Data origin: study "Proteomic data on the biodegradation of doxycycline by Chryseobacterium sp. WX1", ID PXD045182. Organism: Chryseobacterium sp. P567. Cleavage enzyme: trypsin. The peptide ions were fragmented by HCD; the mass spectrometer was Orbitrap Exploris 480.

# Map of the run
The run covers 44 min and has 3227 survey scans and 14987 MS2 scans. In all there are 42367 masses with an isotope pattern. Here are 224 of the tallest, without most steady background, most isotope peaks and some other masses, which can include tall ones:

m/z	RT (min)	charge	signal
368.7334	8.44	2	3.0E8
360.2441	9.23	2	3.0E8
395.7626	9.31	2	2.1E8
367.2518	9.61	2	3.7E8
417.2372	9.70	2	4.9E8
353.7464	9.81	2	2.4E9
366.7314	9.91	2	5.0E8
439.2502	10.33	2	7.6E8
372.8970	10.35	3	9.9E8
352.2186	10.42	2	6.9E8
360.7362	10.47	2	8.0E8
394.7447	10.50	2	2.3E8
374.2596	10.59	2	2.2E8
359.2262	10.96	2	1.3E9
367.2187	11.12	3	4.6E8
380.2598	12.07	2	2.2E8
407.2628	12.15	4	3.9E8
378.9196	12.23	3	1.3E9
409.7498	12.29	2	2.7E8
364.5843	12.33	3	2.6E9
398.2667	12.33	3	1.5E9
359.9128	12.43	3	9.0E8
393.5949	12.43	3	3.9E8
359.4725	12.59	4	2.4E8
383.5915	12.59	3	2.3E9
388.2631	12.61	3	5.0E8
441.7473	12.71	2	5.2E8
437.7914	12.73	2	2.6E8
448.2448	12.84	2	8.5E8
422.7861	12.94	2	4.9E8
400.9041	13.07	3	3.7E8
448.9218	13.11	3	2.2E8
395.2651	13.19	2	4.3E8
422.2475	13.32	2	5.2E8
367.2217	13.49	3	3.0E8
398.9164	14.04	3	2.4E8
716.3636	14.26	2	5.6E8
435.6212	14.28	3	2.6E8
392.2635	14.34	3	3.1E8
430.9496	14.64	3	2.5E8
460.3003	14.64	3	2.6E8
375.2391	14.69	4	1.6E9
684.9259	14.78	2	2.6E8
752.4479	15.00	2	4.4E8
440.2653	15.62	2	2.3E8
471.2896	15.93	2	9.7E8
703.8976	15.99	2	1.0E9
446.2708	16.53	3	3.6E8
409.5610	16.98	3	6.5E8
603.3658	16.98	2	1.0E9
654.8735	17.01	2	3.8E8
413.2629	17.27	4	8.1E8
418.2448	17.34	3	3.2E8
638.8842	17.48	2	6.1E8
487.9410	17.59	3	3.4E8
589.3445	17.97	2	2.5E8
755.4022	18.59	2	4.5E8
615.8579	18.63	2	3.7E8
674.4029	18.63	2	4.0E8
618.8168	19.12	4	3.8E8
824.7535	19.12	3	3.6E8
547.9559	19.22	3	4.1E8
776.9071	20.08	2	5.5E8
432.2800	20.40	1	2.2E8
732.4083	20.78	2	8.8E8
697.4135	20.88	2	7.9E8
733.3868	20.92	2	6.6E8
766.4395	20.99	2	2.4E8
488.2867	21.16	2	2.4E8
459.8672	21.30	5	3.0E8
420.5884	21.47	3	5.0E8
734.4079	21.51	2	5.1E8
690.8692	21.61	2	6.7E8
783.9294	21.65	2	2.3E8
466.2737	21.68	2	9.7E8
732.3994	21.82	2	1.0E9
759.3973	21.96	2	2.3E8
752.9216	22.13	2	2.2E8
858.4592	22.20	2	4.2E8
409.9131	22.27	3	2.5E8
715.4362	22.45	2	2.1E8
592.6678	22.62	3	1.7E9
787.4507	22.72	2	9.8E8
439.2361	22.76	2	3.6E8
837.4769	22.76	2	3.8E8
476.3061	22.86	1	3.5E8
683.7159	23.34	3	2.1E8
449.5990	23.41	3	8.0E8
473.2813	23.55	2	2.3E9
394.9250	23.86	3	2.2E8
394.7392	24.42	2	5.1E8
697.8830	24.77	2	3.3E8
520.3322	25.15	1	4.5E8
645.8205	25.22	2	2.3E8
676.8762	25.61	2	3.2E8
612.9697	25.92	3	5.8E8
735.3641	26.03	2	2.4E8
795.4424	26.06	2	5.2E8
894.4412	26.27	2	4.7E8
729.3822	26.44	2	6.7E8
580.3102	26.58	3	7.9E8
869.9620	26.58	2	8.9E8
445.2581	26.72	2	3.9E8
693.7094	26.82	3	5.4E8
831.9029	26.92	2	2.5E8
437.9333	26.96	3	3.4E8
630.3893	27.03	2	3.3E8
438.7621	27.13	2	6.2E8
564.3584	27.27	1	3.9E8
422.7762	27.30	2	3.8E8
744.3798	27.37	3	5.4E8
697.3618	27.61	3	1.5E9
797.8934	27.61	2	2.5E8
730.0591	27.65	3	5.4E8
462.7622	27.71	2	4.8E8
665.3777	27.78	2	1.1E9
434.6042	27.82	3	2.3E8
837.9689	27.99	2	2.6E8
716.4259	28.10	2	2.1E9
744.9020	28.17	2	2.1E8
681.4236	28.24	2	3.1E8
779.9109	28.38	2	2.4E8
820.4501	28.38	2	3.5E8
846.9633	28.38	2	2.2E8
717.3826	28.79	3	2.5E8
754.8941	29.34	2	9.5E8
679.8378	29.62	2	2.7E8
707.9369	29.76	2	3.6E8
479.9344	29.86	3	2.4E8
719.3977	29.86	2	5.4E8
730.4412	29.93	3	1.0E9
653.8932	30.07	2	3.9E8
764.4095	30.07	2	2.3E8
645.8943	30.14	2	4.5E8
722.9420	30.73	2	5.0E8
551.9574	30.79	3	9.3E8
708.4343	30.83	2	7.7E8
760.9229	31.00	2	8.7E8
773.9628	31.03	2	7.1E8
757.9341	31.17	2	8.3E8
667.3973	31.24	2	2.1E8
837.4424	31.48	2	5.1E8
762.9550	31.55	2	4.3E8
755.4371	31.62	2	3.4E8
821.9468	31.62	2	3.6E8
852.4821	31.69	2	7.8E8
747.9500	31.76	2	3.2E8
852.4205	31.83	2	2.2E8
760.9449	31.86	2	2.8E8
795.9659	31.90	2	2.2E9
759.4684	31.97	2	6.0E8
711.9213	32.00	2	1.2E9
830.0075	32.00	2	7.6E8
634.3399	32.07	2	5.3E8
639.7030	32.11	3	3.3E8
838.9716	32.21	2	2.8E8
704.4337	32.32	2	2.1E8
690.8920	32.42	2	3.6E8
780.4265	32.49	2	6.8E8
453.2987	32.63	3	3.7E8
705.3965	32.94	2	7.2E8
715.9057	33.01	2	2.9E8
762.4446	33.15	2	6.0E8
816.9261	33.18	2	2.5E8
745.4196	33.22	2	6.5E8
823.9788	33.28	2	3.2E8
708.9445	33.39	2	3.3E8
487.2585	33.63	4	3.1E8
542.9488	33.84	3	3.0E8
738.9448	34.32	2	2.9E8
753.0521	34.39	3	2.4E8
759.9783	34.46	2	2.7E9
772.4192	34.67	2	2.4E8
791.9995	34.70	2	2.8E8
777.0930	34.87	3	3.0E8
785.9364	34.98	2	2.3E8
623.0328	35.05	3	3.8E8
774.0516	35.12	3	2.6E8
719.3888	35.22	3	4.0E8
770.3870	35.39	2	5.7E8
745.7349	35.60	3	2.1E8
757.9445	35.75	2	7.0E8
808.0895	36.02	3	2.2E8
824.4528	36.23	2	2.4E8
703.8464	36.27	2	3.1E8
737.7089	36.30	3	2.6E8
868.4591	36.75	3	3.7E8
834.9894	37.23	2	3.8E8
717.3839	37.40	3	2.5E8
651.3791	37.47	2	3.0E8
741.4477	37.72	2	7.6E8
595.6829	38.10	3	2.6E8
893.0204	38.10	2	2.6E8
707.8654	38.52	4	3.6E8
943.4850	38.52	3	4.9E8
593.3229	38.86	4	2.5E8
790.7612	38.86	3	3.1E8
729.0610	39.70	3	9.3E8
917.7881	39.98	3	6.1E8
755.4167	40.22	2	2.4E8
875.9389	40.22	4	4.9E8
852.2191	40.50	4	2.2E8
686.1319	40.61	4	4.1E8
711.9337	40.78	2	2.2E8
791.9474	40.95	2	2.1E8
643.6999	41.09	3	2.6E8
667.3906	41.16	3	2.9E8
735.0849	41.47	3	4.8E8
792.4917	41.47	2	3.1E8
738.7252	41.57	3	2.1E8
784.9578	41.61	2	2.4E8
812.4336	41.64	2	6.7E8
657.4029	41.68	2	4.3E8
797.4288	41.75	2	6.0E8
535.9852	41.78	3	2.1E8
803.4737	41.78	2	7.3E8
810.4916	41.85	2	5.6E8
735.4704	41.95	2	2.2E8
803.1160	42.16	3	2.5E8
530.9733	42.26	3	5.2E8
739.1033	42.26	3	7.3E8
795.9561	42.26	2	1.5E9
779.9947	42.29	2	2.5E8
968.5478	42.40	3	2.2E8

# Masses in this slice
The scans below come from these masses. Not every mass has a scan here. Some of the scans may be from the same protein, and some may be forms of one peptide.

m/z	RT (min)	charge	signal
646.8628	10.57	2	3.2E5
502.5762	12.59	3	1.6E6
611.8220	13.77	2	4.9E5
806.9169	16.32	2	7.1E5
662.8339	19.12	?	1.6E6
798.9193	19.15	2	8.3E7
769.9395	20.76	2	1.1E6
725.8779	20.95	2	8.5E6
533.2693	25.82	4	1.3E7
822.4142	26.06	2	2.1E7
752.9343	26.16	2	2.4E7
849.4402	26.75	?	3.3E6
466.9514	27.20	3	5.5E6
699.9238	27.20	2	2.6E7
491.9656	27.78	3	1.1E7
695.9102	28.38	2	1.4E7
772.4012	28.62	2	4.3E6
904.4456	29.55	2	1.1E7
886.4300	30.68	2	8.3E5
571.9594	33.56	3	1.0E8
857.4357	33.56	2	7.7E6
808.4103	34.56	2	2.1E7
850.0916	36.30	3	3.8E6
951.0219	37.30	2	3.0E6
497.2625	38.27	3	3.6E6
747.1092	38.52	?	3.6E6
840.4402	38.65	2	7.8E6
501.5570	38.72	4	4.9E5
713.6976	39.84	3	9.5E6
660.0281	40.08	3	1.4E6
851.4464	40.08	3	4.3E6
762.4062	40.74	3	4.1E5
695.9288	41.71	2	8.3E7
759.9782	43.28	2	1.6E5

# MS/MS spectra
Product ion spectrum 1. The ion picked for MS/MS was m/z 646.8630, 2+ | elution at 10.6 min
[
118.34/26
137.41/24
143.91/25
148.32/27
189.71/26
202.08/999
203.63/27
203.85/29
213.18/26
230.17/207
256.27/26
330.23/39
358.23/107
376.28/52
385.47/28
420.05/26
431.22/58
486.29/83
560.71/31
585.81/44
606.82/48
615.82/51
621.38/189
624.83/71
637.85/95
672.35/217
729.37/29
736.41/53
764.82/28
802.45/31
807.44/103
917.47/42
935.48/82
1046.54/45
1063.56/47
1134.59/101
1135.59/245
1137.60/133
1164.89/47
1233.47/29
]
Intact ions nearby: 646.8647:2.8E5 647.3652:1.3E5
Candidate: (+229.16)-QQADGSTK(+229.16)
P(correct): 0.99
Source protein: histidine kinase (EG352_05675, A0AAD1DUP2, Chryseobacterium indologenes)
Fragment assignments: y1 at 376.28 | y4 at 621.38 | y5 at 736.41 | y6 at 807.44 | b1 at 358.23 | b2 at 486.29 | b4 at 672.35 | b5 at 729.37 | a1 at 330.23 | whole tag at 230.17

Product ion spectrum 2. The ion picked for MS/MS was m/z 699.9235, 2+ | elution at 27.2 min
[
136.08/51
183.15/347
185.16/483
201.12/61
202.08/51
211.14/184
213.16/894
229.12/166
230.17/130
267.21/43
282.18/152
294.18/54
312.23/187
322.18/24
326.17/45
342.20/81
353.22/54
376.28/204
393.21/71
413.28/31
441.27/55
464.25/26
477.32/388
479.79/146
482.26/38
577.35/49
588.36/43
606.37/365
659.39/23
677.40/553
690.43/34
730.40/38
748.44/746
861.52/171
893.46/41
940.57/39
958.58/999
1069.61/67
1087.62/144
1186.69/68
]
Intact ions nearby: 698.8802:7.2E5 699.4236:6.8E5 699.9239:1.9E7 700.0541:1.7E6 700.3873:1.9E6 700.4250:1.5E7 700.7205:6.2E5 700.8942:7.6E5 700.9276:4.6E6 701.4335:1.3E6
Candidate: VLVEPIAAETK(+229.16)
P(correct): 0.99
Source protein: Co-chaperonin GroES (groES, A0A1Z3W4N7, Chryseobacterium indologenes)
Fragment assignments: y1 at 376.28 | y2 at 477.32 | y3 at 606.37 | y4 at 677.40 | y5 at 748.44 | y6 at 861.52 | y7 at 958.58 | y7 2+ at 479.79 | y8 at 1087.62 | y9 at 1186.69 | b2 at 213.16 | b3 at 312.23 | b4 at 441.27 | y3-H2O at 588.36 | y4-H2O at 659.39 | y7-H2O at 940.57 | y8-H2O at 1069.61 | a2 at 185.16 | a4 at 413.28 | int(PI-CO) at 183.15 | int(VE-CO) at 201.12 | int(PI) at 211.14 | int(VE) at 229.12 | int(PIA) at 282.18 | int(VEP) at 326.17 | int(LVE) at 342.20 | int(PIAA) at 353.22 | int(PIAAE) at 482.26 | whole tag at 230.17

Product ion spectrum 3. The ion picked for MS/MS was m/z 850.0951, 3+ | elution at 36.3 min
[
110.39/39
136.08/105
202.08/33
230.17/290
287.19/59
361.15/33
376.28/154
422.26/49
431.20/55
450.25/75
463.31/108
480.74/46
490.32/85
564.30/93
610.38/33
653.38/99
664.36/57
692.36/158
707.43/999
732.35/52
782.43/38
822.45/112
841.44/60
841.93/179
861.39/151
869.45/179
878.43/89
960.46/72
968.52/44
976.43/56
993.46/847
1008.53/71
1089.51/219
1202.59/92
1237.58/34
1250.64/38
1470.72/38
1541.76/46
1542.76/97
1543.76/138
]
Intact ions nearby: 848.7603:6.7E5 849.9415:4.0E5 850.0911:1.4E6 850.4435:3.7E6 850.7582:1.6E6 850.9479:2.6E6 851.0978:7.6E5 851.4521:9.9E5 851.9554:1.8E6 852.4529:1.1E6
Candidate: no reliable match

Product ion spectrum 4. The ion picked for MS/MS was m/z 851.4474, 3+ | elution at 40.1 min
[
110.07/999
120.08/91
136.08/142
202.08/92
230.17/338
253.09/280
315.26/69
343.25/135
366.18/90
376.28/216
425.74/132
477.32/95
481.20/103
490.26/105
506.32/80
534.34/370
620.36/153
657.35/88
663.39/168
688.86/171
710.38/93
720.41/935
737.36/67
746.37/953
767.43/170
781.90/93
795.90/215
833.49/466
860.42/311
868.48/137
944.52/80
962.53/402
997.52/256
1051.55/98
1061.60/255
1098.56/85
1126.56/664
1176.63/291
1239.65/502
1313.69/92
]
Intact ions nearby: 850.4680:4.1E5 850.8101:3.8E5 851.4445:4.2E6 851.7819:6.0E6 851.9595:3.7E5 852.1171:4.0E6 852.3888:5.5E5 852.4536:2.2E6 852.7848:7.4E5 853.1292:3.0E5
Candidate: (+229.16)-IYNFTEELHDVEIGEGTK(+229.16)
P(correct): 0.99
Source protein: UDP-3-O-(3-hydroxymyristoyl)glucosamine N-acyltransferase (EU348_04935, A0A411DJK5, Chryseobacterium indologenes)
Fragment assignments: y1 at 376.28 | y2 at 477.32 | y3 at 534.34 | y4 at 663.39 | y5 at 720.41 | y6 at 833.49 | y7 at 962.53 | y8 at 1061.60 | y9 at 1176.63 | y10 at 1313.69 | y10 2+ at 657.35 | b1 at 343.25 | b2 at 506.32 | b3 at 620.36 | b4 at 767.43 | b5 at 868.48 | b6 at 997.52 | b7 at 1126.56 | b8 at 1239.65 | b9 2+ at 688.86 | b10 2+ at 746.37 | b11 2+ at 795.90 | b12 2+ at 860.42 | y7-H2O at 944.52 | b10-H2O 2+ at 737.36 | a1 at 315.26 | a7 at 1098.56 | int(HD) at 253.09 | int(LHD) at 366.18 | int(HDVE) at 481.20 | imm H at 110.07 | imm F at 120.08 | imm Y at 136.08 | whole tag at 230.17

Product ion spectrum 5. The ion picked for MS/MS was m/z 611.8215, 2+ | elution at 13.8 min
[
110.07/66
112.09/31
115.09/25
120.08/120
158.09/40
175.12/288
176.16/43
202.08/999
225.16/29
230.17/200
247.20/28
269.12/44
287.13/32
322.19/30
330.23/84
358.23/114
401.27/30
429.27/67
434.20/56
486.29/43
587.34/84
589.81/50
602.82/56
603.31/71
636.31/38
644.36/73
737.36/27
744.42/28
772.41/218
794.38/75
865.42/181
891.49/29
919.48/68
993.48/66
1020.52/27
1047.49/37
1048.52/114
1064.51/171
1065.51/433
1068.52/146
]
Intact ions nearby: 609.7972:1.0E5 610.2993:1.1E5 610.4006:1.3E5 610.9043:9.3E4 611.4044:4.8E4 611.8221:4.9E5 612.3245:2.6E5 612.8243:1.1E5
Candidate: (+229.16)-QAGTGQFER
P(correct): 0.99
Source protein: Fe-S cluster assembly protein SufB (sufB, A0A1Z3W6R6, Chryseobacterium indologenes)
Fragment assignments: y1 at 175.12 | y5 at 636.31 | y6 at 737.36 | y7 at 794.38 | y8 at 865.42 | b1 at 358.23 | b2 at 429.27 | b3 at 486.29 | b4 at 587.34 | b5 at 644.36 | b6 at 772.41 | b7 at 919.48 | b8 at 1048.52 | y1-NH3 at 158.09 | y2-NH3 at 287.13 | y3-NH3 at 434.20 | a1 at 330.23 | a2 at 401.27 | a6 at 744.42 | a7 at 891.49 | p-H2O 2+ at 602.82 | p-NH3 2+ at 603.31 | imm R-NH3 at 112.09 | imm F at 120.08 | whole tag at 230.17

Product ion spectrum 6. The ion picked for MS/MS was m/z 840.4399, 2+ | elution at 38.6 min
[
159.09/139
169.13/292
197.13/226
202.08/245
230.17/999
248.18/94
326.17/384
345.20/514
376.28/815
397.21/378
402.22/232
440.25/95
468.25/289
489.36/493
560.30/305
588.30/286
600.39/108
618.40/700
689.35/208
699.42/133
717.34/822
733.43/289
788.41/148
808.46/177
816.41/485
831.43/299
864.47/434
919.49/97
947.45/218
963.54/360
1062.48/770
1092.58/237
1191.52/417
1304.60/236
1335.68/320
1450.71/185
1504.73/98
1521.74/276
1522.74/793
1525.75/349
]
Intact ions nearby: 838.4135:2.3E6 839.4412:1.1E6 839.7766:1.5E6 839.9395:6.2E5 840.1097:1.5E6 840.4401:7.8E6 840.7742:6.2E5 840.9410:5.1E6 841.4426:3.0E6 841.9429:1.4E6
Candidate: (+229.16)-DGWEVMDELK(+229.16)
P(correct): 0.99
Source protein: histidine kinase (EG352_05675, A0AAD1DUP2, Chryseobacterium indologenes)
Fragment assignments: y1 at 376.28 | y2 at 489.36 | y3 at 618.40 | y4 at 733.43 | y5 at 864.47 | y6 at 963.54 | y7 at 1092.58 | y9 at 1335.68 | b1 at 345.20 | b2 at 402.22 | b3 at 588.30 | b4 at 717.34 | b5 at 816.41 | b6 at 947.45 | b7 at 1062.48 | b8 at 1191.52 | b9 at 1304.60 | y3-H2O at 600.39 | a3 at 560.30 | a4 at 689.35 | a5 at 788.41 | p-H2O 2+ at 831.43 | imm W at 159.09 | whole tag at 230.17

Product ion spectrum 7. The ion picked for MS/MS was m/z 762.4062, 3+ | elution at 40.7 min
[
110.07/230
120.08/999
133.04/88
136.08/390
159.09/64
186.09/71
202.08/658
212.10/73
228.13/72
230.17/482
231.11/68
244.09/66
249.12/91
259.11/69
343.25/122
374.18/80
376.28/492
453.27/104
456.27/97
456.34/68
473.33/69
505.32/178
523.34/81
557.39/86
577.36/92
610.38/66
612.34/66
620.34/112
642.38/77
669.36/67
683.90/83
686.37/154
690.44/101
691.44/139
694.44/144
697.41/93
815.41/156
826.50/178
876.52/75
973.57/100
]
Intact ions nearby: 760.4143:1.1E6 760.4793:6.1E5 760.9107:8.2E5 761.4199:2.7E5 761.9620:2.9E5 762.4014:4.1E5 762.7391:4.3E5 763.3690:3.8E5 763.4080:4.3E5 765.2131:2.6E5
Candidate: (+229.16)-IIGGGAAGFFC(+57.02)ASNLDEK(+229.16)
P(correct): 0.85
Source protein: NAD(P)/FAD-dependent oxidoreductase (EU348_18750, A0A411DRV3, Chryseobacterium indologenes)
Fragment assignments: y1 at 376.28 | y2 at 505.32 | y3 at 620.34 | b1 at 343.25 | b2 at 456.34 | b8 at 826.50 | b9 at 973.57 | int(GGA) at 186.09 | int(IGG) at 228.13 | imm F at 120.08 | imm C(cam) at 133.04 | whole tag at 230.17

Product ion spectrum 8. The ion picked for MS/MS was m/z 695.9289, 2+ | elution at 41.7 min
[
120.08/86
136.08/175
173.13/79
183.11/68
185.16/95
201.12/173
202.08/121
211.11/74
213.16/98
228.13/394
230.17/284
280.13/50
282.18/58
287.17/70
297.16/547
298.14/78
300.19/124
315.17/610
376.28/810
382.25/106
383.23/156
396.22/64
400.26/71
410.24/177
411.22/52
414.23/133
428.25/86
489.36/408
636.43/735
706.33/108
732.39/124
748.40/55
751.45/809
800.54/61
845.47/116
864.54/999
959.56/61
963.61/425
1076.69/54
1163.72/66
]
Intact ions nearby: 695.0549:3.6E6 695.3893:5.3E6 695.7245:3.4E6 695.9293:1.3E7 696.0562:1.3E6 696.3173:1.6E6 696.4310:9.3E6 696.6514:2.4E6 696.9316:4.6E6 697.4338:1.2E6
Candidate: LNSLVIDFIK(+229.16)
P(correct): 0.99
Source protein: RNA ligase (ATP) (EU348_14590, A0A411DPP0, Chryseobacterium indologenes)
Fragment assignments: y1 at 376.28 | y2 at 489.36 | y3 at 636.43 | y4 at 751.45 | y5 at 864.54 | y6 at 963.61 | y7 at 1076.69 | y8 at 1163.72 | b2 at 228.13 | b3 at 315.17 | b4 at 428.25 | b2-NH3 at 211.11 | b3-H2O at 297.16 | b3-NH3 at 298.14 | b4-H2O at 410.24 | b4-NH3 at 411.22 | a3 at 287.17 | a4 at 400.26 | int(SL-CO) at 173.13 | int(SL-H2O) at 183.11 | int(LV-CO) at 185.16 | int(SL) at 201.12 | int(LV) at 213.16 | int(SLV-H2O) at 282.18 | int(SLV) at 300.19 | int(NSLV) at 414.23 | imm F at 120.08 | whole tag at 230.17

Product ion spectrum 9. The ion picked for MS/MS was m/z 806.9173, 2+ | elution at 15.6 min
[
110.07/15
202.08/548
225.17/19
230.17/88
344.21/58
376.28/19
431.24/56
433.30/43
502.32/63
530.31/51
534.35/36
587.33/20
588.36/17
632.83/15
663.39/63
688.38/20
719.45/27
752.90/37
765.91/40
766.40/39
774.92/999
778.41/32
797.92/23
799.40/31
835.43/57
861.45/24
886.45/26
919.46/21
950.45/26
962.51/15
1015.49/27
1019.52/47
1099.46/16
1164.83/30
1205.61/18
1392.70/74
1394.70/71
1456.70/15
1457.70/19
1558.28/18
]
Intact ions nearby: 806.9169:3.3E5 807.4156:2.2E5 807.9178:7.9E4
Candidate: (+229.16)-NSVGTM(+15.99)DETGK(+229.16)
P(correct): 0.99
Source protein: Cytochrome c oxidase accessory protein CcoG (ccoG, A0A411DLJ7, Chryseobacterium indologenes)
Fragment assignments: y1 at 376.28 | y2 at 433.30 | y3 at 534.35 | y4 at 663.39 | y5 at 778.41 | b1 at 344.21 | b2 at 431.24 | b3 at 530.31 | b4 at 587.33 | b5 at 688.38 | b7 at 950.45 | y6-CH4SO at 861.45 | y8-CH4SO at 1019.52 | b7-CH4SO at 886.45 | b8-CH4SO at 1015.49 | a3 at 502.32 | p-CH4SO 2+ at 774.92 | p-H2O 2+ at 797.92 | whole tag at 230.17

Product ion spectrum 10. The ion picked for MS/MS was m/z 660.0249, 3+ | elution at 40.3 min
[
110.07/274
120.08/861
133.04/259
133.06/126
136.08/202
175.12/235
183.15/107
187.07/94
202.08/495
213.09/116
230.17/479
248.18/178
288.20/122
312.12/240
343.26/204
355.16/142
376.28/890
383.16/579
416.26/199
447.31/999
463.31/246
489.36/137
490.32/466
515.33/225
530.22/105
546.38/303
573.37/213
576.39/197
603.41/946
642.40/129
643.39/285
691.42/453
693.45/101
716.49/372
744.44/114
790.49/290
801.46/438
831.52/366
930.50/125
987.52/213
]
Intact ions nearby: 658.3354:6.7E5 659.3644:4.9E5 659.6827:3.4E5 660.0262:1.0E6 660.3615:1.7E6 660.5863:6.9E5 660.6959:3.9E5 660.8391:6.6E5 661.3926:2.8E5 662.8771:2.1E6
Candidate: (+229.16)-LFLIDC(+57.02)GEGTQVQLR
P(correct): 0.99
Source protein: Ribonuclease Z (rnz, A0A411DLG1, Chryseobacterium indologenes)
Fragment assignments: y1 at 175.12 | y2 at 288.20 | y3 at 416.26 | y4 at 515.33 | y5 at 643.39 | y6 at 744.44 | y7 at 801.46 | y8 at 930.50 | y9 at 987.52 | b1 at 343.26 | b2 at 490.32 | b3 at 603.41 | b4 at 716.49 | b5 at 831.52 | int(GE) at 187.07 | imm F at 120.08 | imm C(cam) at 133.04 | whole tag at 230.17

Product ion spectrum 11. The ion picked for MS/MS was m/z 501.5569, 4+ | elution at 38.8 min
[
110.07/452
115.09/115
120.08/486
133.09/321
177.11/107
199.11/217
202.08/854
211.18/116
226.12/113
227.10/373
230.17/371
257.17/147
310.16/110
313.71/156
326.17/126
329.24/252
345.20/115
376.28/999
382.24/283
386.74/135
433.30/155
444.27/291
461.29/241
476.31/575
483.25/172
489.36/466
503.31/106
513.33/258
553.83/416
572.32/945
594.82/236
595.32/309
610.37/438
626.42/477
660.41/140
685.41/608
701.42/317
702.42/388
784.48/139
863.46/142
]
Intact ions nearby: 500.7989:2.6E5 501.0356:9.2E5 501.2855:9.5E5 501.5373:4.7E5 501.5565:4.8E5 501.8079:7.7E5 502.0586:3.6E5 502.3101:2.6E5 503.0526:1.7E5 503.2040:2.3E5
Candidate: (+229.16)-DVQLVITLEHHIK(+229.16)
P(correct): 0.99
Source protein: TonB-dependent receptor (EU348_05590, A0A411DJZ5, Chryseobacterium indologenes)
Fragment assignments: y1 at 376.28 | y2 at 489.36 | y3 at 626.42 | y3 2+ at 313.71 | y4 2+ at 382.24 | y6 2+ at 503.31 | y7 2+ at 553.83 | y8 2+ at 610.37 | b1 at 345.20 | b2 at 444.27 | b3 at 572.32 | b4 at 685.41 | b5 at 784.48 | imm H at 110.07 | whole tag at 230.17

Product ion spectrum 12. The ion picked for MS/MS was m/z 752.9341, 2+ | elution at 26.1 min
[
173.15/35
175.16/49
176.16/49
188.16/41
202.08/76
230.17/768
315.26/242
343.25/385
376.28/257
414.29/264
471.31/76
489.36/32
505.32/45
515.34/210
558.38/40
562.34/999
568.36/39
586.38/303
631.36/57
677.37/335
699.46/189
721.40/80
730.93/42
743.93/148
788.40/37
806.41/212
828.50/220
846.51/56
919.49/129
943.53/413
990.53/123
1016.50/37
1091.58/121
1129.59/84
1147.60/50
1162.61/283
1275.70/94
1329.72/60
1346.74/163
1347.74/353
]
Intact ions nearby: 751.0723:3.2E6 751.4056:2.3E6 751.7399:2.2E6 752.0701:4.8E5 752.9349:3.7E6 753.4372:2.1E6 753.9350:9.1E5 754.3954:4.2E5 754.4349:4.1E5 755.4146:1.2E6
Candidate: (+229.16)-LQASEEELK(+229.16)
P(correct): 0.98
Source protein: histidine kinase (EG352_05675, A0AAD1DUP2, Chryseobacterium indologenes)
Fragment assignments: y1 at 376.28 | y2 at 489.36 | y8 at 1162.61 | b1 at 343.25 | b2 at 471.31 | b7 at 1016.50 | b8 at 1129.59 | a1 at 315.26 | p-H2O 2+ at 743.93 | whole tag at 230.17

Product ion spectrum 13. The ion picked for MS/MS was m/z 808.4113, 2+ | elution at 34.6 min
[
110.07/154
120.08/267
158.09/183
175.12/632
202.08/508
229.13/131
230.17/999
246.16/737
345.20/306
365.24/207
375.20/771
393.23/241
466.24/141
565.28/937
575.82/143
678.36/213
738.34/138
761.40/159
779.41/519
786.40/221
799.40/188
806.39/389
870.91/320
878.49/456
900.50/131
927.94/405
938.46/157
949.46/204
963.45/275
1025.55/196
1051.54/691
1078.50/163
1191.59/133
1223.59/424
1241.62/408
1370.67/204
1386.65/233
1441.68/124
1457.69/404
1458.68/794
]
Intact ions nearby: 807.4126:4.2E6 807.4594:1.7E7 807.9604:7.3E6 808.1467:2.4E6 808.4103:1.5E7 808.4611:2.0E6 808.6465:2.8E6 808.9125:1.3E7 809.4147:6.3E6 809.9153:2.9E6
Candidate: (+229.16)-YGDLTVFTDEAR
P(correct): 0.99
Source protein: Ribonuclease Z (rnz, A0A411DLG1, Chryseobacterium indologenes)
Fragment assignments: y1 at 175.12 | y2 at 246.16 | y3 at 375.20 | y6 at 738.34 | y8 at 938.46 | y9 at 1051.54 | y11 at 1223.59 | b1 at 393.23 | b3 at 565.28 | b4 at 678.36 | b5 at 779.41 | b6 at 878.49 | b7 at 1025.55 | b9 at 1241.62 | b10 at 1370.67 | y1-NH3 at 158.09 | y2-NH3 at 229.13 | b5-H2O at 761.40 | a1 at 365.24 | p-H2O 2+ at 799.40 | imm F at 120.08 | whole tag at 230.17

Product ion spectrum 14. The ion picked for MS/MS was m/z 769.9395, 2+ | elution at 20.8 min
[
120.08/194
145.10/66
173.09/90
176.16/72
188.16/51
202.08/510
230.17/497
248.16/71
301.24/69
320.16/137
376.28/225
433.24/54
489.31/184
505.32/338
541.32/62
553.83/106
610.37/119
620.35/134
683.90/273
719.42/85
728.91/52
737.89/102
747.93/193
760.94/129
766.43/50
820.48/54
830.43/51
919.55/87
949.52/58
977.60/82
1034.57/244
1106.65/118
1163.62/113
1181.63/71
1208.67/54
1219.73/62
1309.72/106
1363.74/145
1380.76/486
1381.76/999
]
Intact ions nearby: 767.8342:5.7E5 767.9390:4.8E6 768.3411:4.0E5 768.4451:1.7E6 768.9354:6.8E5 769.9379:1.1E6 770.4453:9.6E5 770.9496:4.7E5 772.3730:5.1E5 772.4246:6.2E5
Candidate: TAFIEK(+229.16)DEK(+229.16)
P(correct): 0.90
Source protein: RNA ligase (ATP) (EU348_14590, A0A411DPP0, Chryseobacterium indologenes)
Fragment assignments: y1 at 376.28 | y2 at 505.32 | y3 at 620.35 | y4 at 977.60 | y4 2+ at 489.31 | y5 at 1106.65 | y5 2+ at 553.83 | y6 at 1219.73 | y6 2+ at 610.37 | y7 2+ at 683.90 | y8 2+ at 719.42 | b2 at 173.09 | b3 at 320.16 | b4 at 433.24 | b6 at 919.55 | b7 at 1034.57 | b8 at 1163.62 | a2 at 145.10 | p-H2O 2+ at 760.94 | imm F at 120.08 | whole tag at 230.17

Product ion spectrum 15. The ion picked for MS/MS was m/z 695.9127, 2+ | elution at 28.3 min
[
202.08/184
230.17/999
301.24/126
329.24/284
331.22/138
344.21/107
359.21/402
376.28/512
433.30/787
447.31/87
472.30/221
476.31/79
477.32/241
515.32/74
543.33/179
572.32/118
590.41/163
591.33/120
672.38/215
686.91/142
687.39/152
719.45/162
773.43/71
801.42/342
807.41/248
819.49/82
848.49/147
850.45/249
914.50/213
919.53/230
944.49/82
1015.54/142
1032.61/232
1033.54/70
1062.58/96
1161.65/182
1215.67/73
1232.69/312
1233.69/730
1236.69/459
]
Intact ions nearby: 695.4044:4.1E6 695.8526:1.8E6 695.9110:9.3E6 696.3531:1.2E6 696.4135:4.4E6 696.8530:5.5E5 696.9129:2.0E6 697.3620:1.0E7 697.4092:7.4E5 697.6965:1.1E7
Candidate: (+229.16)-ELAEEITK(+229.16)
P(correct): 0.99
Source protein: NAD-dependent epimerase/dehydratase family protein (EU348_09110, A0A411DLU0, Chryseobacterium indologenes)
Fragment assignments: y1 at 376.28 | y2 at 477.32 | y3 at 590.41 | y4 at 719.45 | y5 at 848.49 | y6 at 919.53 | y7 at 1032.61 | b1 at 359.21 | b2 at 472.30 | b3 at 543.33 | b4 at 672.38 | b5 at 801.42 | b6 at 914.50 | b7 at 1015.54 | a1 at 331.22 | a5 at 773.43 | p-H2O 2+ at 686.91 | p-NH3 2+ at 687.39 | whole tag at 230.17

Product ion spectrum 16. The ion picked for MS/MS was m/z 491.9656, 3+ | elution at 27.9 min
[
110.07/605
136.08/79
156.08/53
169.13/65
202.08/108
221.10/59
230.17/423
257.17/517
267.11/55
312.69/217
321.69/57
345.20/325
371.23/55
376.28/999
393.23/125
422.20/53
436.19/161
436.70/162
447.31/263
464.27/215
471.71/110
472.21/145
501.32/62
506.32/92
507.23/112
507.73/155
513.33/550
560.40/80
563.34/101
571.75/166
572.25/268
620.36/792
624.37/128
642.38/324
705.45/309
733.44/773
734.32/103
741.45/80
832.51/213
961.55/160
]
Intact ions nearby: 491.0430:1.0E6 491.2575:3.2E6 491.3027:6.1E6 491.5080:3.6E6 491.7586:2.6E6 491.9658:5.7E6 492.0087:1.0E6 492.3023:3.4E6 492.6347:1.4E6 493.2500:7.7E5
Candidate: (+229.16)-YIGGLVEHK(+229.16)
P(correct): 0.99
Source protein: PorT family protein (EU348_02505, A0A411DII0, Chryseobacterium indologenes)
Fragment assignments: y1 at 376.28 | y2 at 513.33 | y2 2+ at 257.17 | y3 at 642.38 | y3 2+ at 321.69 | y4 at 741.45 | y4 2+ at 371.23 | b1 at 393.23 | b2 at 506.32 | b3 at 563.34 | b4 at 620.36 | b5 at 733.44 | b6 at 832.51 | b7 at 961.55 | y3-H2O at 624.37 | y3-H2O 2+ at 312.69 | a5 at 705.45 | int(EH) at 267.11 | imm H at 110.07 | imm Y at 136.08 | whole tag at 230.17

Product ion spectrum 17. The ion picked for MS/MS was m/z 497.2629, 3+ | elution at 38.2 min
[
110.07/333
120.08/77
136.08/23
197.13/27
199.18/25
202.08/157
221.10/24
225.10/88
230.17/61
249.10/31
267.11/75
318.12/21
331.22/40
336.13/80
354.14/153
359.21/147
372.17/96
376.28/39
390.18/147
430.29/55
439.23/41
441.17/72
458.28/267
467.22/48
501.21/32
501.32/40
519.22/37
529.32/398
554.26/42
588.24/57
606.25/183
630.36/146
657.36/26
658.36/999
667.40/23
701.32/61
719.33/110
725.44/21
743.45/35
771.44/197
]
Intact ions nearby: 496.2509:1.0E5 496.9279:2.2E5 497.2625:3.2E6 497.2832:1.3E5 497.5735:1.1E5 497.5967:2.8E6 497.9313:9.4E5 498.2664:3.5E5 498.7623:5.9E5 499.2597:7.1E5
Candidate: (+229.16)-EVAEILSEHSF
P(correct): 0.99
Source protein: CBS domain-containing protein (EU348_01205, A0A411DHM5, Chryseobacterium indologenes)
Fragment assignments: y3 at 390.18 | y4 at 519.22 | y5 at 606.25 | y6 at 719.33 | b1 at 359.21 | b2 at 458.28 | b3 at 529.32 | b4 at 658.36 | b5 at 771.44 | y3-H2O at 372.17 | y4-H2O at 501.21 | y5-H2O at 588.24 | y6-H2O at 701.32 | a1 at 331.22 | a2 at 430.29 | a3 at 501.32 | a4 at 630.36 | a5 at 743.45 | int(HS) at 225.10 | int(EH-H2O) at 249.10 | int(EH) at 267.11 | int(SEH-H2O) at 336.13 | int(SEH) at 354.14 | int(SEHS) at 441.17 | int(LSEH) at 467.22 | imm H at 110.07 | imm F at 120.08 | whole tag at 230.17

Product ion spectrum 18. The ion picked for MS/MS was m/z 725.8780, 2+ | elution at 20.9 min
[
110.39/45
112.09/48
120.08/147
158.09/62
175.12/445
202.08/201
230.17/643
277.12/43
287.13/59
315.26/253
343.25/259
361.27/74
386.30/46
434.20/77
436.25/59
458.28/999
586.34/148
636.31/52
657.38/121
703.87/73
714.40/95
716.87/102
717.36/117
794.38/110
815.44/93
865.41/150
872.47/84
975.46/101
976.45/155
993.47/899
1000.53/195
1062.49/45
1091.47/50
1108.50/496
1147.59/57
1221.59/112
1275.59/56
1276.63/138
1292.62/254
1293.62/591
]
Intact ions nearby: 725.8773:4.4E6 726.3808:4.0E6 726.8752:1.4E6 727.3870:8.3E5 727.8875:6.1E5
Against scan 5, this peptide measures about 228.11 Da heavier. Shared peaks include scan 5's y1, y5, y7 and y8. Shifted by that mass: scan 5's b1 to 586.34 (b3 here), b2 to 657.38 (b4 here), b3 to 714.40 (b5 here), b4 to 815.44 (b6 here), b5 to 872.47 (b7 here).
Candidate: (+229.16)-IN(+0.98)QAGTGQFER
P(correct): 0.99
Source protein: Fe-S cluster assembly protein SufB (sufB, A0A1Z3W6R6, Chryseobacterium indologenes)
Fragment assignments: y1 at 175.12 | y5 at 636.31 | y7 at 794.38 | y8 at 865.41 | y9 at 993.47 | y10 at 1108.50 | b1 at 343.25 | b2 at 458.28 | b3 at 586.34 | b4 at 657.38 | b5 at 714.40 | b6 at 815.44 | b7 at 872.47 | b8 at 1000.53 | b9 at 1147.59 | b10 at 1276.63 | y1-NH3 at 158.09 | y2-NH3 at 287.13 | y3-NH3 at 434.20 | y9-H2O at 975.46 | y9-NH3 at 976.45 | y10-NH3 at 1091.47 | a1 at 315.26 | p-H2O 2+ at 716.87 | p-NH3 2+ at 717.36 | int(FE) at 277.12 | imm R-NH3 at 112.09 | imm F at 120.08 | whole tag at 230.17

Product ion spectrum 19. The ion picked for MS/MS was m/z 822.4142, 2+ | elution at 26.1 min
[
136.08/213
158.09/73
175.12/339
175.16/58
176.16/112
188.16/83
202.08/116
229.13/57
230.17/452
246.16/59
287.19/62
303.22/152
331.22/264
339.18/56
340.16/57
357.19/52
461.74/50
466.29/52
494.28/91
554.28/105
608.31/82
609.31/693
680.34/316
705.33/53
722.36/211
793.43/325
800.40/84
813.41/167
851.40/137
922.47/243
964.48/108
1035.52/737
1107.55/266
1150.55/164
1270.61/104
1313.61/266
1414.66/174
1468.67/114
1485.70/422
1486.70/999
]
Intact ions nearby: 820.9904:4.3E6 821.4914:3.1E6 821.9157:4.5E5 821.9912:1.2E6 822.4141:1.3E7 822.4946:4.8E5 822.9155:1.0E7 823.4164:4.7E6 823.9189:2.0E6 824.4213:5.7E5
Candidate: (+229.16)-TYN(+0.98)AIENAYQAR
P(correct): 0.99
Source protein: RNA ligase (ATP) (EU348_14590, A0A411DPP0, Chryseobacterium indologenes)
Fragment assignments: y1 at 175.12 | y2 at 246.16 | y5 at 608.31 | y6 at 722.36 | y7 at 851.40 | y8 at 964.48 | y9 at 1035.52 | y10 at 1150.55 | y11 at 1313.61 | b1 at 331.22 | b2 at 494.28 | b3 at 609.31 | b4 at 680.34 | b5 at 793.43 | b6 at 922.47 | b8 at 1107.55 | b9 at 1270.61 | y1-NH3 at 158.09 | y2-NH3 at 229.13 | y3-NH3 at 357.19 | y6-NH3 at 705.33 | a1 at 303.22 | a2 at 466.29 | p-H2O 2+ at 813.41 | imm Y at 136.08 | whole tag at 230.17

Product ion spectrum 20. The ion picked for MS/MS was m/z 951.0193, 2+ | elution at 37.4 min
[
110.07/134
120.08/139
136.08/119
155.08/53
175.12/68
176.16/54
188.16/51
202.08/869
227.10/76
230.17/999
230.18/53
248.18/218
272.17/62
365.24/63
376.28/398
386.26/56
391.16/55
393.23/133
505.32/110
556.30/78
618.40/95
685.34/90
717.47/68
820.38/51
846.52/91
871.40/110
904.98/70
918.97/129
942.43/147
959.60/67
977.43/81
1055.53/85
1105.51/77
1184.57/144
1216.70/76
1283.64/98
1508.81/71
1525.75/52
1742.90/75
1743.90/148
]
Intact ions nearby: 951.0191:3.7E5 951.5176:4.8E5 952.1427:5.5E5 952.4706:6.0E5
Candidate: (+229.16)-YYEGEAIEVLEK(+229.16)
P(correct): 0.99
Source protein: 23S rRNA (Uracil(1939)-C(5))-methyltransferase RlmD (rlmD, A0A411DI34, Chryseobacterium indologenes)
Fragment assignments: y1 at 376.28 | y2 at 505.32 | y3 at 618.40 | y4 at 717.47 | y5 at 846.52 | y6 at 959.60 | y9 at 1216.70 | y11 at 1508.81 | b1 at 393.23 | b2 at 556.30 | b3 at 685.34 | b7 at 1055.53 | b8 at 1184.57 | b9 at 1283.64 | b11 at 1525.75 | a1 at 365.24 | imm Y at 136.08 | whole tag at 230.17

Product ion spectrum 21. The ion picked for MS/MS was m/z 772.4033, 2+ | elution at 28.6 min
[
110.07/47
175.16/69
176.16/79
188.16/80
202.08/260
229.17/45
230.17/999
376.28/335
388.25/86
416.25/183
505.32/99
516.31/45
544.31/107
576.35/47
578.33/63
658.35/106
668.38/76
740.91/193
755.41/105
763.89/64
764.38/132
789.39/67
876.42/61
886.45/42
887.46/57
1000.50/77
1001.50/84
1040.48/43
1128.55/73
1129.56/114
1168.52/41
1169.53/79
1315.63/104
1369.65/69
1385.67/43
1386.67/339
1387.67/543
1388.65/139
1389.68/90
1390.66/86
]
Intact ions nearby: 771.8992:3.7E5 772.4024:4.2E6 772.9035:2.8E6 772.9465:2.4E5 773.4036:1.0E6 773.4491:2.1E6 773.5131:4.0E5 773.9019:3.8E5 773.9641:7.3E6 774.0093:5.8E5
Candidate: (+229.16)-WQNMSYEK(+229.16)
P(correct): 0.99
Source protein: 23S rRNA (Uracil(1939)-C(5))-methyltransferase RlmD (rlmD, A0A411DI34, Chryseobacterium indologenes)
Fragment assignments: y1 at 376.28 | y2 at 505.32 | y3 at 668.38 | y4 at 755.41 | y5 at 886.45 | y6 at 1000.50 | y7 at 1128.55 | b1 at 416.25 | b2 at 544.31 | b3 at 658.35 | b4 at 789.39 | b5 at 876.42 | b7 at 1168.52 | a1 at 388.25 | a2 at 516.31 | p-NH3 2+ at 763.89 | whole tag at 230.17 | y6 isotope at 1001.50

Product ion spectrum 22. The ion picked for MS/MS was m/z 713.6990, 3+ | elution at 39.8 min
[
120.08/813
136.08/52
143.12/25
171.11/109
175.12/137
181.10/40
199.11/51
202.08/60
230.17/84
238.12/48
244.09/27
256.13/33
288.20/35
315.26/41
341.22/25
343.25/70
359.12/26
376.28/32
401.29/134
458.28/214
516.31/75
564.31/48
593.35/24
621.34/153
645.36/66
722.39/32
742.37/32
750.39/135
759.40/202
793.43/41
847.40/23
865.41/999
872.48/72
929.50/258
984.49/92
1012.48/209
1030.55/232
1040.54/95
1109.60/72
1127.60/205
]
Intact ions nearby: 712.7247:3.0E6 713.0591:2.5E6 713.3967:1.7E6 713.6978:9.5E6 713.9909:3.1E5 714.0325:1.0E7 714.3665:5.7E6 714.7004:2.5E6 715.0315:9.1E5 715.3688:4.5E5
Candidate: (+229.16)-IDYEDFPTGLNEDIIR
P(correct): 0.99
Source protein: Fe-S cluster assembly protein SufB (sufB, A0A1Z3W6R6, Chryseobacterium indologenes)
Fragment assignments: y1 at 175.12 | y2 at 288.20 | y3 at 401.29 | y4 at 516.31 | y5 at 645.36 | y6 at 759.40 | y7 at 872.48 | y8 at 929.50 | y9 at 1030.55 | y10 at 1127.60 | y10 2+ at 564.31 | b1 at 343.25 | b2 at 458.28 | b3 at 621.34 | b4 at 750.39 | b5 at 865.41 | b6 at 1012.48 | y6-NH3 at 742.37 | y10-H2O at 1109.60 | b5-H2O at 847.40 | a1 at 315.26 | a3 at 593.35 | a4 at 722.39 | a6 at 984.49 | int(GL-CO) at 143.12 | int(GL) at 171.11 | int(PT-H2O) at 181.10 | int(PT) at 199.11 | int(PTG-H2O) at 238.12 | int(NE) at 244.09 | int(PTG) at 256.13 | int(NED) at 359.12 | imm F at 120.08 | imm Y at 136.08 | whole tag at 230.17

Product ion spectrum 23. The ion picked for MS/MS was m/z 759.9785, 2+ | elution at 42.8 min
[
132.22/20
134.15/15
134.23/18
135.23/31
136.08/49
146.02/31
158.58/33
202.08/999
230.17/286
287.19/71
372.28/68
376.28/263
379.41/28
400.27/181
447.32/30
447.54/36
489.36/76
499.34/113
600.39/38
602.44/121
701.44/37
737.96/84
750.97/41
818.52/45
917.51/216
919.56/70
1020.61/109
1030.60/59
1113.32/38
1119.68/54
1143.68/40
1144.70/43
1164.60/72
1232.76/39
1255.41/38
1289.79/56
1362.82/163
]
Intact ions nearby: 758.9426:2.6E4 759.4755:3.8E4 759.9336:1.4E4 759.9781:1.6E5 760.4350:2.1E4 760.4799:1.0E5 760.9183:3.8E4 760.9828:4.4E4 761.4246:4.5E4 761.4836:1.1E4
Candidate: (+229.16)-GIVTTTDILK(+229.16)
P(correct): 0.99
Source protein: CBS domain-containing protein (EU348_01205, A0A411DHM5, Chryseobacterium indologenes)
Fragment assignments: y1 at 376.28 | y2 at 489.36 | y3 at 602.44 | y5 at 818.52 | y6 at 919.56 | y7 at 1020.61 | y8 at 1119.68 | y9 at 1232.76 | b1 at 287.19 | b2 at 400.27 | b3 at 499.34 | b4 at 600.39 | b5 at 701.44 | b7 at 917.51 | b8 at 1030.60 | b9 at 1143.68 | a2 at 372.28 | p-H2O 2+ at 750.97 | whole tag at 230.17

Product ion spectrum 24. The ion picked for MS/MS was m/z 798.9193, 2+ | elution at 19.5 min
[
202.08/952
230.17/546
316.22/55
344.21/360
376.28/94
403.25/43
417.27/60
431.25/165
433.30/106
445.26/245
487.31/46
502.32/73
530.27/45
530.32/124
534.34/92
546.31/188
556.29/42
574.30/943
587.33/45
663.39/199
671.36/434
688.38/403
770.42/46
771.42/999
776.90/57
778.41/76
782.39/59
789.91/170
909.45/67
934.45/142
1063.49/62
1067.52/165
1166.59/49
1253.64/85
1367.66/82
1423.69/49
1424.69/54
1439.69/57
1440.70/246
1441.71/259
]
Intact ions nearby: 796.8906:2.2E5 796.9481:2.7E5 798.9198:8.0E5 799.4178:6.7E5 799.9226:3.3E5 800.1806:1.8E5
Relative to scan 9, this peptide measures about 16.00 Da lighter. The peaks in common include scan 9's b3, b4, b5, y1, y2, y3, y4 and y5. Moved by the same mass: that scan's b7 to 934.45.
Candidate: (+229.16)-NSVGTMDETGK(+229.16)
P(correct): 0.99
Source protein: Cytochrome c oxidase accessory protein CcoG (ccoG, A0A411DLJ7, Chryseobacterium indologenes)
Fragment assignments: y1 at 376.28 | y2 at 433.30 | y3 at 534.34 | y4 at 663.39 | y5 at 778.41 | y6 at 909.45 | y8 at 1067.52 | y9 at 1166.59 | b1 at 344.21 | b2 at 431.25 | b3 at 530.32 | b4 at 587.33 | b5 at 688.38 | b7 at 934.45 | b8 at 1063.49 | b5-NH3 at 671.36 | a1 at 316.22 | a2 at 403.25 | a3 at 502.32 | p-H2O 2+ at 789.91 | whole tag at 230.17

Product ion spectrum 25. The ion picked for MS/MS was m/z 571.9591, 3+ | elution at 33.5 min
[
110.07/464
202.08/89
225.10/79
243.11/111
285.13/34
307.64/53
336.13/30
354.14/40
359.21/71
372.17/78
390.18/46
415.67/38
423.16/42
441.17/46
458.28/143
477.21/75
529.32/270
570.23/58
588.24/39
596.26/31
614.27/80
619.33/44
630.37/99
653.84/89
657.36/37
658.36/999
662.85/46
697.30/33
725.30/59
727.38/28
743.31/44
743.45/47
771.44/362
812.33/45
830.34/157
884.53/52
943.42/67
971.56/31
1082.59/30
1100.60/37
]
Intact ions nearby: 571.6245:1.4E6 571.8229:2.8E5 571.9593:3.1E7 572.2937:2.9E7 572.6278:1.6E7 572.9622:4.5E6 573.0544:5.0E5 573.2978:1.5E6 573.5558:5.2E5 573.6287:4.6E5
Compared with scan 17, this peptide measures about 224.09 Da heavier. The peaks in common include that scan's b1, b2, b3, b4 and b5. Shifted by that mass: that scan's y3 to 614.27 (y5 here), y4 to 743.31 (y6 here), y5 to 830.34 (y7 here), y6 to 943.42 (y8 here).
Candidate: (+229.16)-EVAEILSEHSFHS
P(correct): 0.99
Source protein: CBS domain-containing protein (EU348_01205, A0A411DHM5, Chryseobacterium indologenes)
Fragment assignments: y2 at 243.11 | y3 at 390.18 | y4 at 477.21 | y5 at 614.27 | y5 2+ at 307.64 | y6 at 743.31 | y7 at 830.34 | y7 2+ at 415.67 | y8 at 943.42 | b1 at 359.21 | b2 at 458.28 | b3 at 529.32 | b4 at 658.36 | b5 at 771.44 | b6 at 884.53 | b7 at 971.56 | b8 at 1100.60 | b9 2+ at 619.33 | b10 2+ at 662.85 | y2-H2O at 225.10 | y3-H2O at 372.17 | y5-H2O at 596.26 | y6-H2O at 725.30 | y7-H2O at 812.33 | b8-H2O at 1082.59 | b10-H2O 2+ at 653.84 | b11-H2O 2+ at 727.38 | a4 at 630.37 | a5 at 743.45 | int(FH) at 285.13 | int(SEH-H2O) at 336.13 | int(SEH) at 354.14 | int(SEHS) at 441.17 | imm H at 110.07

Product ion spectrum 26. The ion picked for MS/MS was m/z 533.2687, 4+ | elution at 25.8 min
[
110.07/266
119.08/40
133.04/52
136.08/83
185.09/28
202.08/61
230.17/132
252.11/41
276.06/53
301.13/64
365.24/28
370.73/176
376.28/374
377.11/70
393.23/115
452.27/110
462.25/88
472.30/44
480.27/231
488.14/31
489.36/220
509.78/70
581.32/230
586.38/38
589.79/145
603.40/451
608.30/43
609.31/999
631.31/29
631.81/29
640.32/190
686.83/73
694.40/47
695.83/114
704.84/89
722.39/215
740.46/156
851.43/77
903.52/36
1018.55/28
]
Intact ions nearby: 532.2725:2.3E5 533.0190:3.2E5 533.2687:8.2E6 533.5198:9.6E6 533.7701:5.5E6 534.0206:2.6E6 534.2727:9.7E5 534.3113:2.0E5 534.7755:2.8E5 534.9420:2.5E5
Candidate: (+229.16)-YSEIETC(+57.02)DYHNIK(+229.16)
P(correct): 0.65
Runners-up: (+229.16)-YSEIETC(+57.02)DYHNLK(+229.16) - 0.35
The sequence fits with Ile and with Leu.
Source protein: Ribonuclease Z (rnz, A0A411DLG1, Chryseobacterium indologenes)
Fragment assignments, assuming the first: y1 at 376.28 | y2 at 489.36 | y3 at 603.40 | y4 at 740.46 | y4 2+ at 370.73 | y5 at 903.52 | y5 2+ at 452.27 | y6 at 1018.55 | y6 2+ at 509.78 | y7 2+ at 589.79 | y8 2+ at 640.32 | y9 2+ at 704.84 | b1 at 393.23 | b2 at 480.27 | b3 at 609.31 | b4 at 722.39 | b5 at 851.43 | y3-NH3 at 586.38 | y8-H2O 2+ at 631.31 | y8-NH3 2+ at 631.81 | y9-H2O 2+ at 695.83 | b2-H2O at 462.25 | a1 at 365.24 | a3 at 581.32 | a4 at 694.40 | int(HN) at 252.11 | int(C(+57.02)D) at 276.06 | int(YH) at 301.13 | int(TC(+57.02)D) at 377.11 | imm H at 110.07 | imm C(cam) at 133.04 | imm Y at 136.08 | whole tag at 230.17

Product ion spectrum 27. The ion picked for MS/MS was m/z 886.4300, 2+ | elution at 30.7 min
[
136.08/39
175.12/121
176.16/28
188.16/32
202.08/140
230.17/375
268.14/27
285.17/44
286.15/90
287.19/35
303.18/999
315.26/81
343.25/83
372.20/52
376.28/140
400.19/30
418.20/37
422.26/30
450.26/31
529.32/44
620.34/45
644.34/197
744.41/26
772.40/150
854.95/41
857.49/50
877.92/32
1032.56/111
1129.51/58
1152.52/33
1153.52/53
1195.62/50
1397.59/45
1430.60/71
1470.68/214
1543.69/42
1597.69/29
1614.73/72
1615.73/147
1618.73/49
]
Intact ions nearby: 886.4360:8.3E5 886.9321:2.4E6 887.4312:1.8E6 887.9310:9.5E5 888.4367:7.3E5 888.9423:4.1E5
Candidate: (+229.16)-IGEDQIFYC(+57.02)NQR
P(correct): 0.90
Source protein: Fe-S cluster assembly protein SufB (sufB, A0A1Z3W6R6, Chryseobacterium indologenes)
Fragment assignments: y1 at 175.12 | y2 at 303.18 | b1 at 343.25 | b3 at 529.32 | b4 at 644.34 | b5 at 772.40 | b7 at 1032.56 | b8 at 1195.62 | y2-H2O at 285.17 | y2-NH3 at 286.15 | y3-NH3 at 400.19 | a1 at 315.26 | a5 at 744.41 | p-NH3 2+ at 877.92 | imm Y at 136.08 | whole tag at 230.17

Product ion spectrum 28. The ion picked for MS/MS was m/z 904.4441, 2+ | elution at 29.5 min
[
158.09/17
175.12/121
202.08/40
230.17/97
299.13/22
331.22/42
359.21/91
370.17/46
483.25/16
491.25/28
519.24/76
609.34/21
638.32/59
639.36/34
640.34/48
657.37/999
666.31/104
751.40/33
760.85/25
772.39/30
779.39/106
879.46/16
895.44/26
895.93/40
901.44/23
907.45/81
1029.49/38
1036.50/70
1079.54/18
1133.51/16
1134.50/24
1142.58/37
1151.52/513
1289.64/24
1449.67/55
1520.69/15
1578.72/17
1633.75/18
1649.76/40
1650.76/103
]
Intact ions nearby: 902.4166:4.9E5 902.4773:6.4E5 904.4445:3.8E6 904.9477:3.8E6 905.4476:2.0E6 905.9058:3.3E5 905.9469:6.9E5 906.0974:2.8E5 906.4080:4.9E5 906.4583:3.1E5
Candidate: (+229.16)-EC(+57.02)FLQEDPSNAIR
P(correct): 0.99
Source protein: 23S rRNA (Uracil(1939)-C(5))-methyltransferase RlmD (rlmD, A0A411DI34, Chryseobacterium indologenes)
Fragment assignments: y1 at 175.12 | y6 at 657.37 | y7 at 772.39 | y8 at 901.44 | y9 at 1029.49 | y10 at 1142.58 | y11 at 1289.64 | b1 at 359.21 | b2 at 519.24 | b3 at 666.31 | b4 at 779.39 | b5 at 907.45 | b6 at 1036.50 | b7 at 1151.52 | b11 at 1520.69 | y1-NH3 at 158.09 | y6-H2O at 639.36 | y6-NH3 at 640.34 | b7-H2O at 1133.51 | b7-NH3 at 1134.50 | a1 at 331.22 | a2 at 491.25 | a3 at 638.32 | a4 at 751.40 | a5 at 879.46 | p-H2O 2+ at 895.44 | p-NH3 2+ at 895.93 | int(PSN) at 299.13 | int(PSNA) at 370.17 | int(PSNAI) at 483.25 | whole tag at 230.17

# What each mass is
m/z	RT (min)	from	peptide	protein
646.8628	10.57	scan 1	(+229.16)-QQADGSTK(+229.16)	histidine kinase (A0AAD1DUP2)
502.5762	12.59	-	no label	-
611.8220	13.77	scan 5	(+229.16)-QAGTGQFER	sufB
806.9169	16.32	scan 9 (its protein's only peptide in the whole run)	(+229.16)-NSVGTM(+15.99)DETGK(+229.16)	ccoG (rests on one peptide)
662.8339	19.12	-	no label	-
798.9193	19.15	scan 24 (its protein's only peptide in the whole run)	(+229.16)-NSVGTMDETGK(+229.16)	ccoG (rests on one peptide)
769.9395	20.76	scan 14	TAFIEK(+229.16)DEK(+229.16)	RNA ligase (ATP) (A0A411DPP0)
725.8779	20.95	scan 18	(+229.16)-IN(+0.98)QAGTGQFER	sufB
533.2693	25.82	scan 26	(+229.16)-YSEIETC(+57.02)DYHNIK(+229.16) (I or L uncertain)	rnz
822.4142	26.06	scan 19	(+229.16)-TYN(+0.98)AIENAYQAR	RNA ligase (ATP) (A0A411DPP0)
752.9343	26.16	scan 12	(+229.16)-LQASEEELK(+229.16)	histidine kinase (A0AAD1DUP2)
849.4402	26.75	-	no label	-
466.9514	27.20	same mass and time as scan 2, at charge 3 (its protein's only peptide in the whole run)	VLVEPIAAETK(+229.16)	groES (rests on one peptide)
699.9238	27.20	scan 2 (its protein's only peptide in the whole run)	VLVEPIAAETK(+229.16)	groES (rests on one peptide)
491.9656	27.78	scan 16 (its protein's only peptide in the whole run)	(+229.16)-YIGGLVEHK(+229.16)	PorT family protein (A0A411DII0) (rests on one peptide)
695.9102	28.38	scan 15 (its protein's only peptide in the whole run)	(+229.16)-ELAEEITK(+229.16)	NAD-dependent epimerase/dehydratase family protein (A0A411DLU0) (rests on one peptide)
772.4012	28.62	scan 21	(+229.16)-WQNMSYEK(+229.16)	rlmD
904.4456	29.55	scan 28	(+229.16)-EC(+57.02)FLQEDPSNAIR	rlmD
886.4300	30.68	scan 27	(+229.16)-IGEDQIFYC(+57.02)NQR	sufB
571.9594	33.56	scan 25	(+229.16)-EVAEILSEHSFHS	CBS domain-containing protein (A0A411DHM5)
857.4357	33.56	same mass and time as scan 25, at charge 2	(+229.16)-EVAEILSEHSFHS	CBS domain-containing protein (A0A411DHM5)
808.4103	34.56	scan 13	(+229.16)-YGDLTVFTDEAR	rnz
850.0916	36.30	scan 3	no label	-
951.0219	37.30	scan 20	(+229.16)-YYEGEAIEVLEK(+229.16)	rlmD
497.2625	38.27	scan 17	(+229.16)-EVAEILSEHSF	CBS domain-containing protein (A0A411DHM5)
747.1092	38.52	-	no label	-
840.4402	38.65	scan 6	(+229.16)-DGWEVMDELK(+229.16)	histidine kinase (A0AAD1DUP2)
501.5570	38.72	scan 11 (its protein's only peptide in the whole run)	(+229.16)-DVQLVITLEHHIK(+229.16)	TonB-dependent receptor (A0A411DJZ5) (rests on one peptide)
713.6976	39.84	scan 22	(+229.16)-IDYEDFPTGLNEDIIR	sufB
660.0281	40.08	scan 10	(+229.16)-LFLIDC(+57.02)GEGTQVQLR	rnz
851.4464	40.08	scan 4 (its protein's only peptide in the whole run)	(+229.16)-IYNFTEELHDVEIGEGTK(+229.16)	UDP-3-O-(3-hydroxymyristoyl)glucosamine N-acyltransferase (A0A411DJK5) (rests on one peptide)
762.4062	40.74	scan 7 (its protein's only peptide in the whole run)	(+229.16)-IIGGGAAGFFC(+57.02)ASNLDEK(+229.16)	NAD(P)/FAD-dependent oxidoreductase (A0A411DRV3) (rests on one peptide)
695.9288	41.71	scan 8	LNSLVIDFIK(+229.16)	RNA ligase (ATP) (A0A411DPP0)
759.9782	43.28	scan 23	(+229.16)-GIVTTTDILK(+229.16)	CBS domain-containing protein (A0A411DHM5)

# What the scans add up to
- Scans 1, 6 and 12: 3 peptides of histidine kinase (EG352_05675, A0AAD1DUP2, Chryseobacterium indologenes). These scans cover residues 470-478, 703-710 and 870-879 of its 1202 residues.
- Scans 5, 18, 22 and 27: 4 peptides of Fe-S cluster assembly protein SufB (sufB, A0A1Z3W6R6, Chryseobacterium indologenes). These scans cover residues 26-41, 214-224 and 427-438 of its 482 residues.
- Scans 8, 14 and 19: 3 peptides of RNA ligase (ATP) (EU348_14590, A0A411DPP0, Chryseobacterium indologenes). These scans cover residues 5-16, 57-65 and 321-330 of its 338 residues.
- Scans 10, 13 and 26: 3 peptides of Ribonuclease Z (rnz, A0A411DLG1, Chryseobacterium indologenes). These scans cover residues 32-46, 168-180 and 276-287 of its 304 residues.
- Scans 17, 23 and 25: 3 peptides of CBS domain-containing protein (EU348_01205, A0A411DHM5, Chryseobacterium indologenes). These scans cover residues 104-116 and 127-136 of its 142 residues.
- Scans 20, 21 and 28: 3 peptides of 23S rRNA (Uracil(1939)-C(5))-methyltransferase RlmD (rlmD, A0A411DI34, Chryseobacterium indologenes). These scans cover residues 57-68, 88-95 and 178-190 of its 470 residues.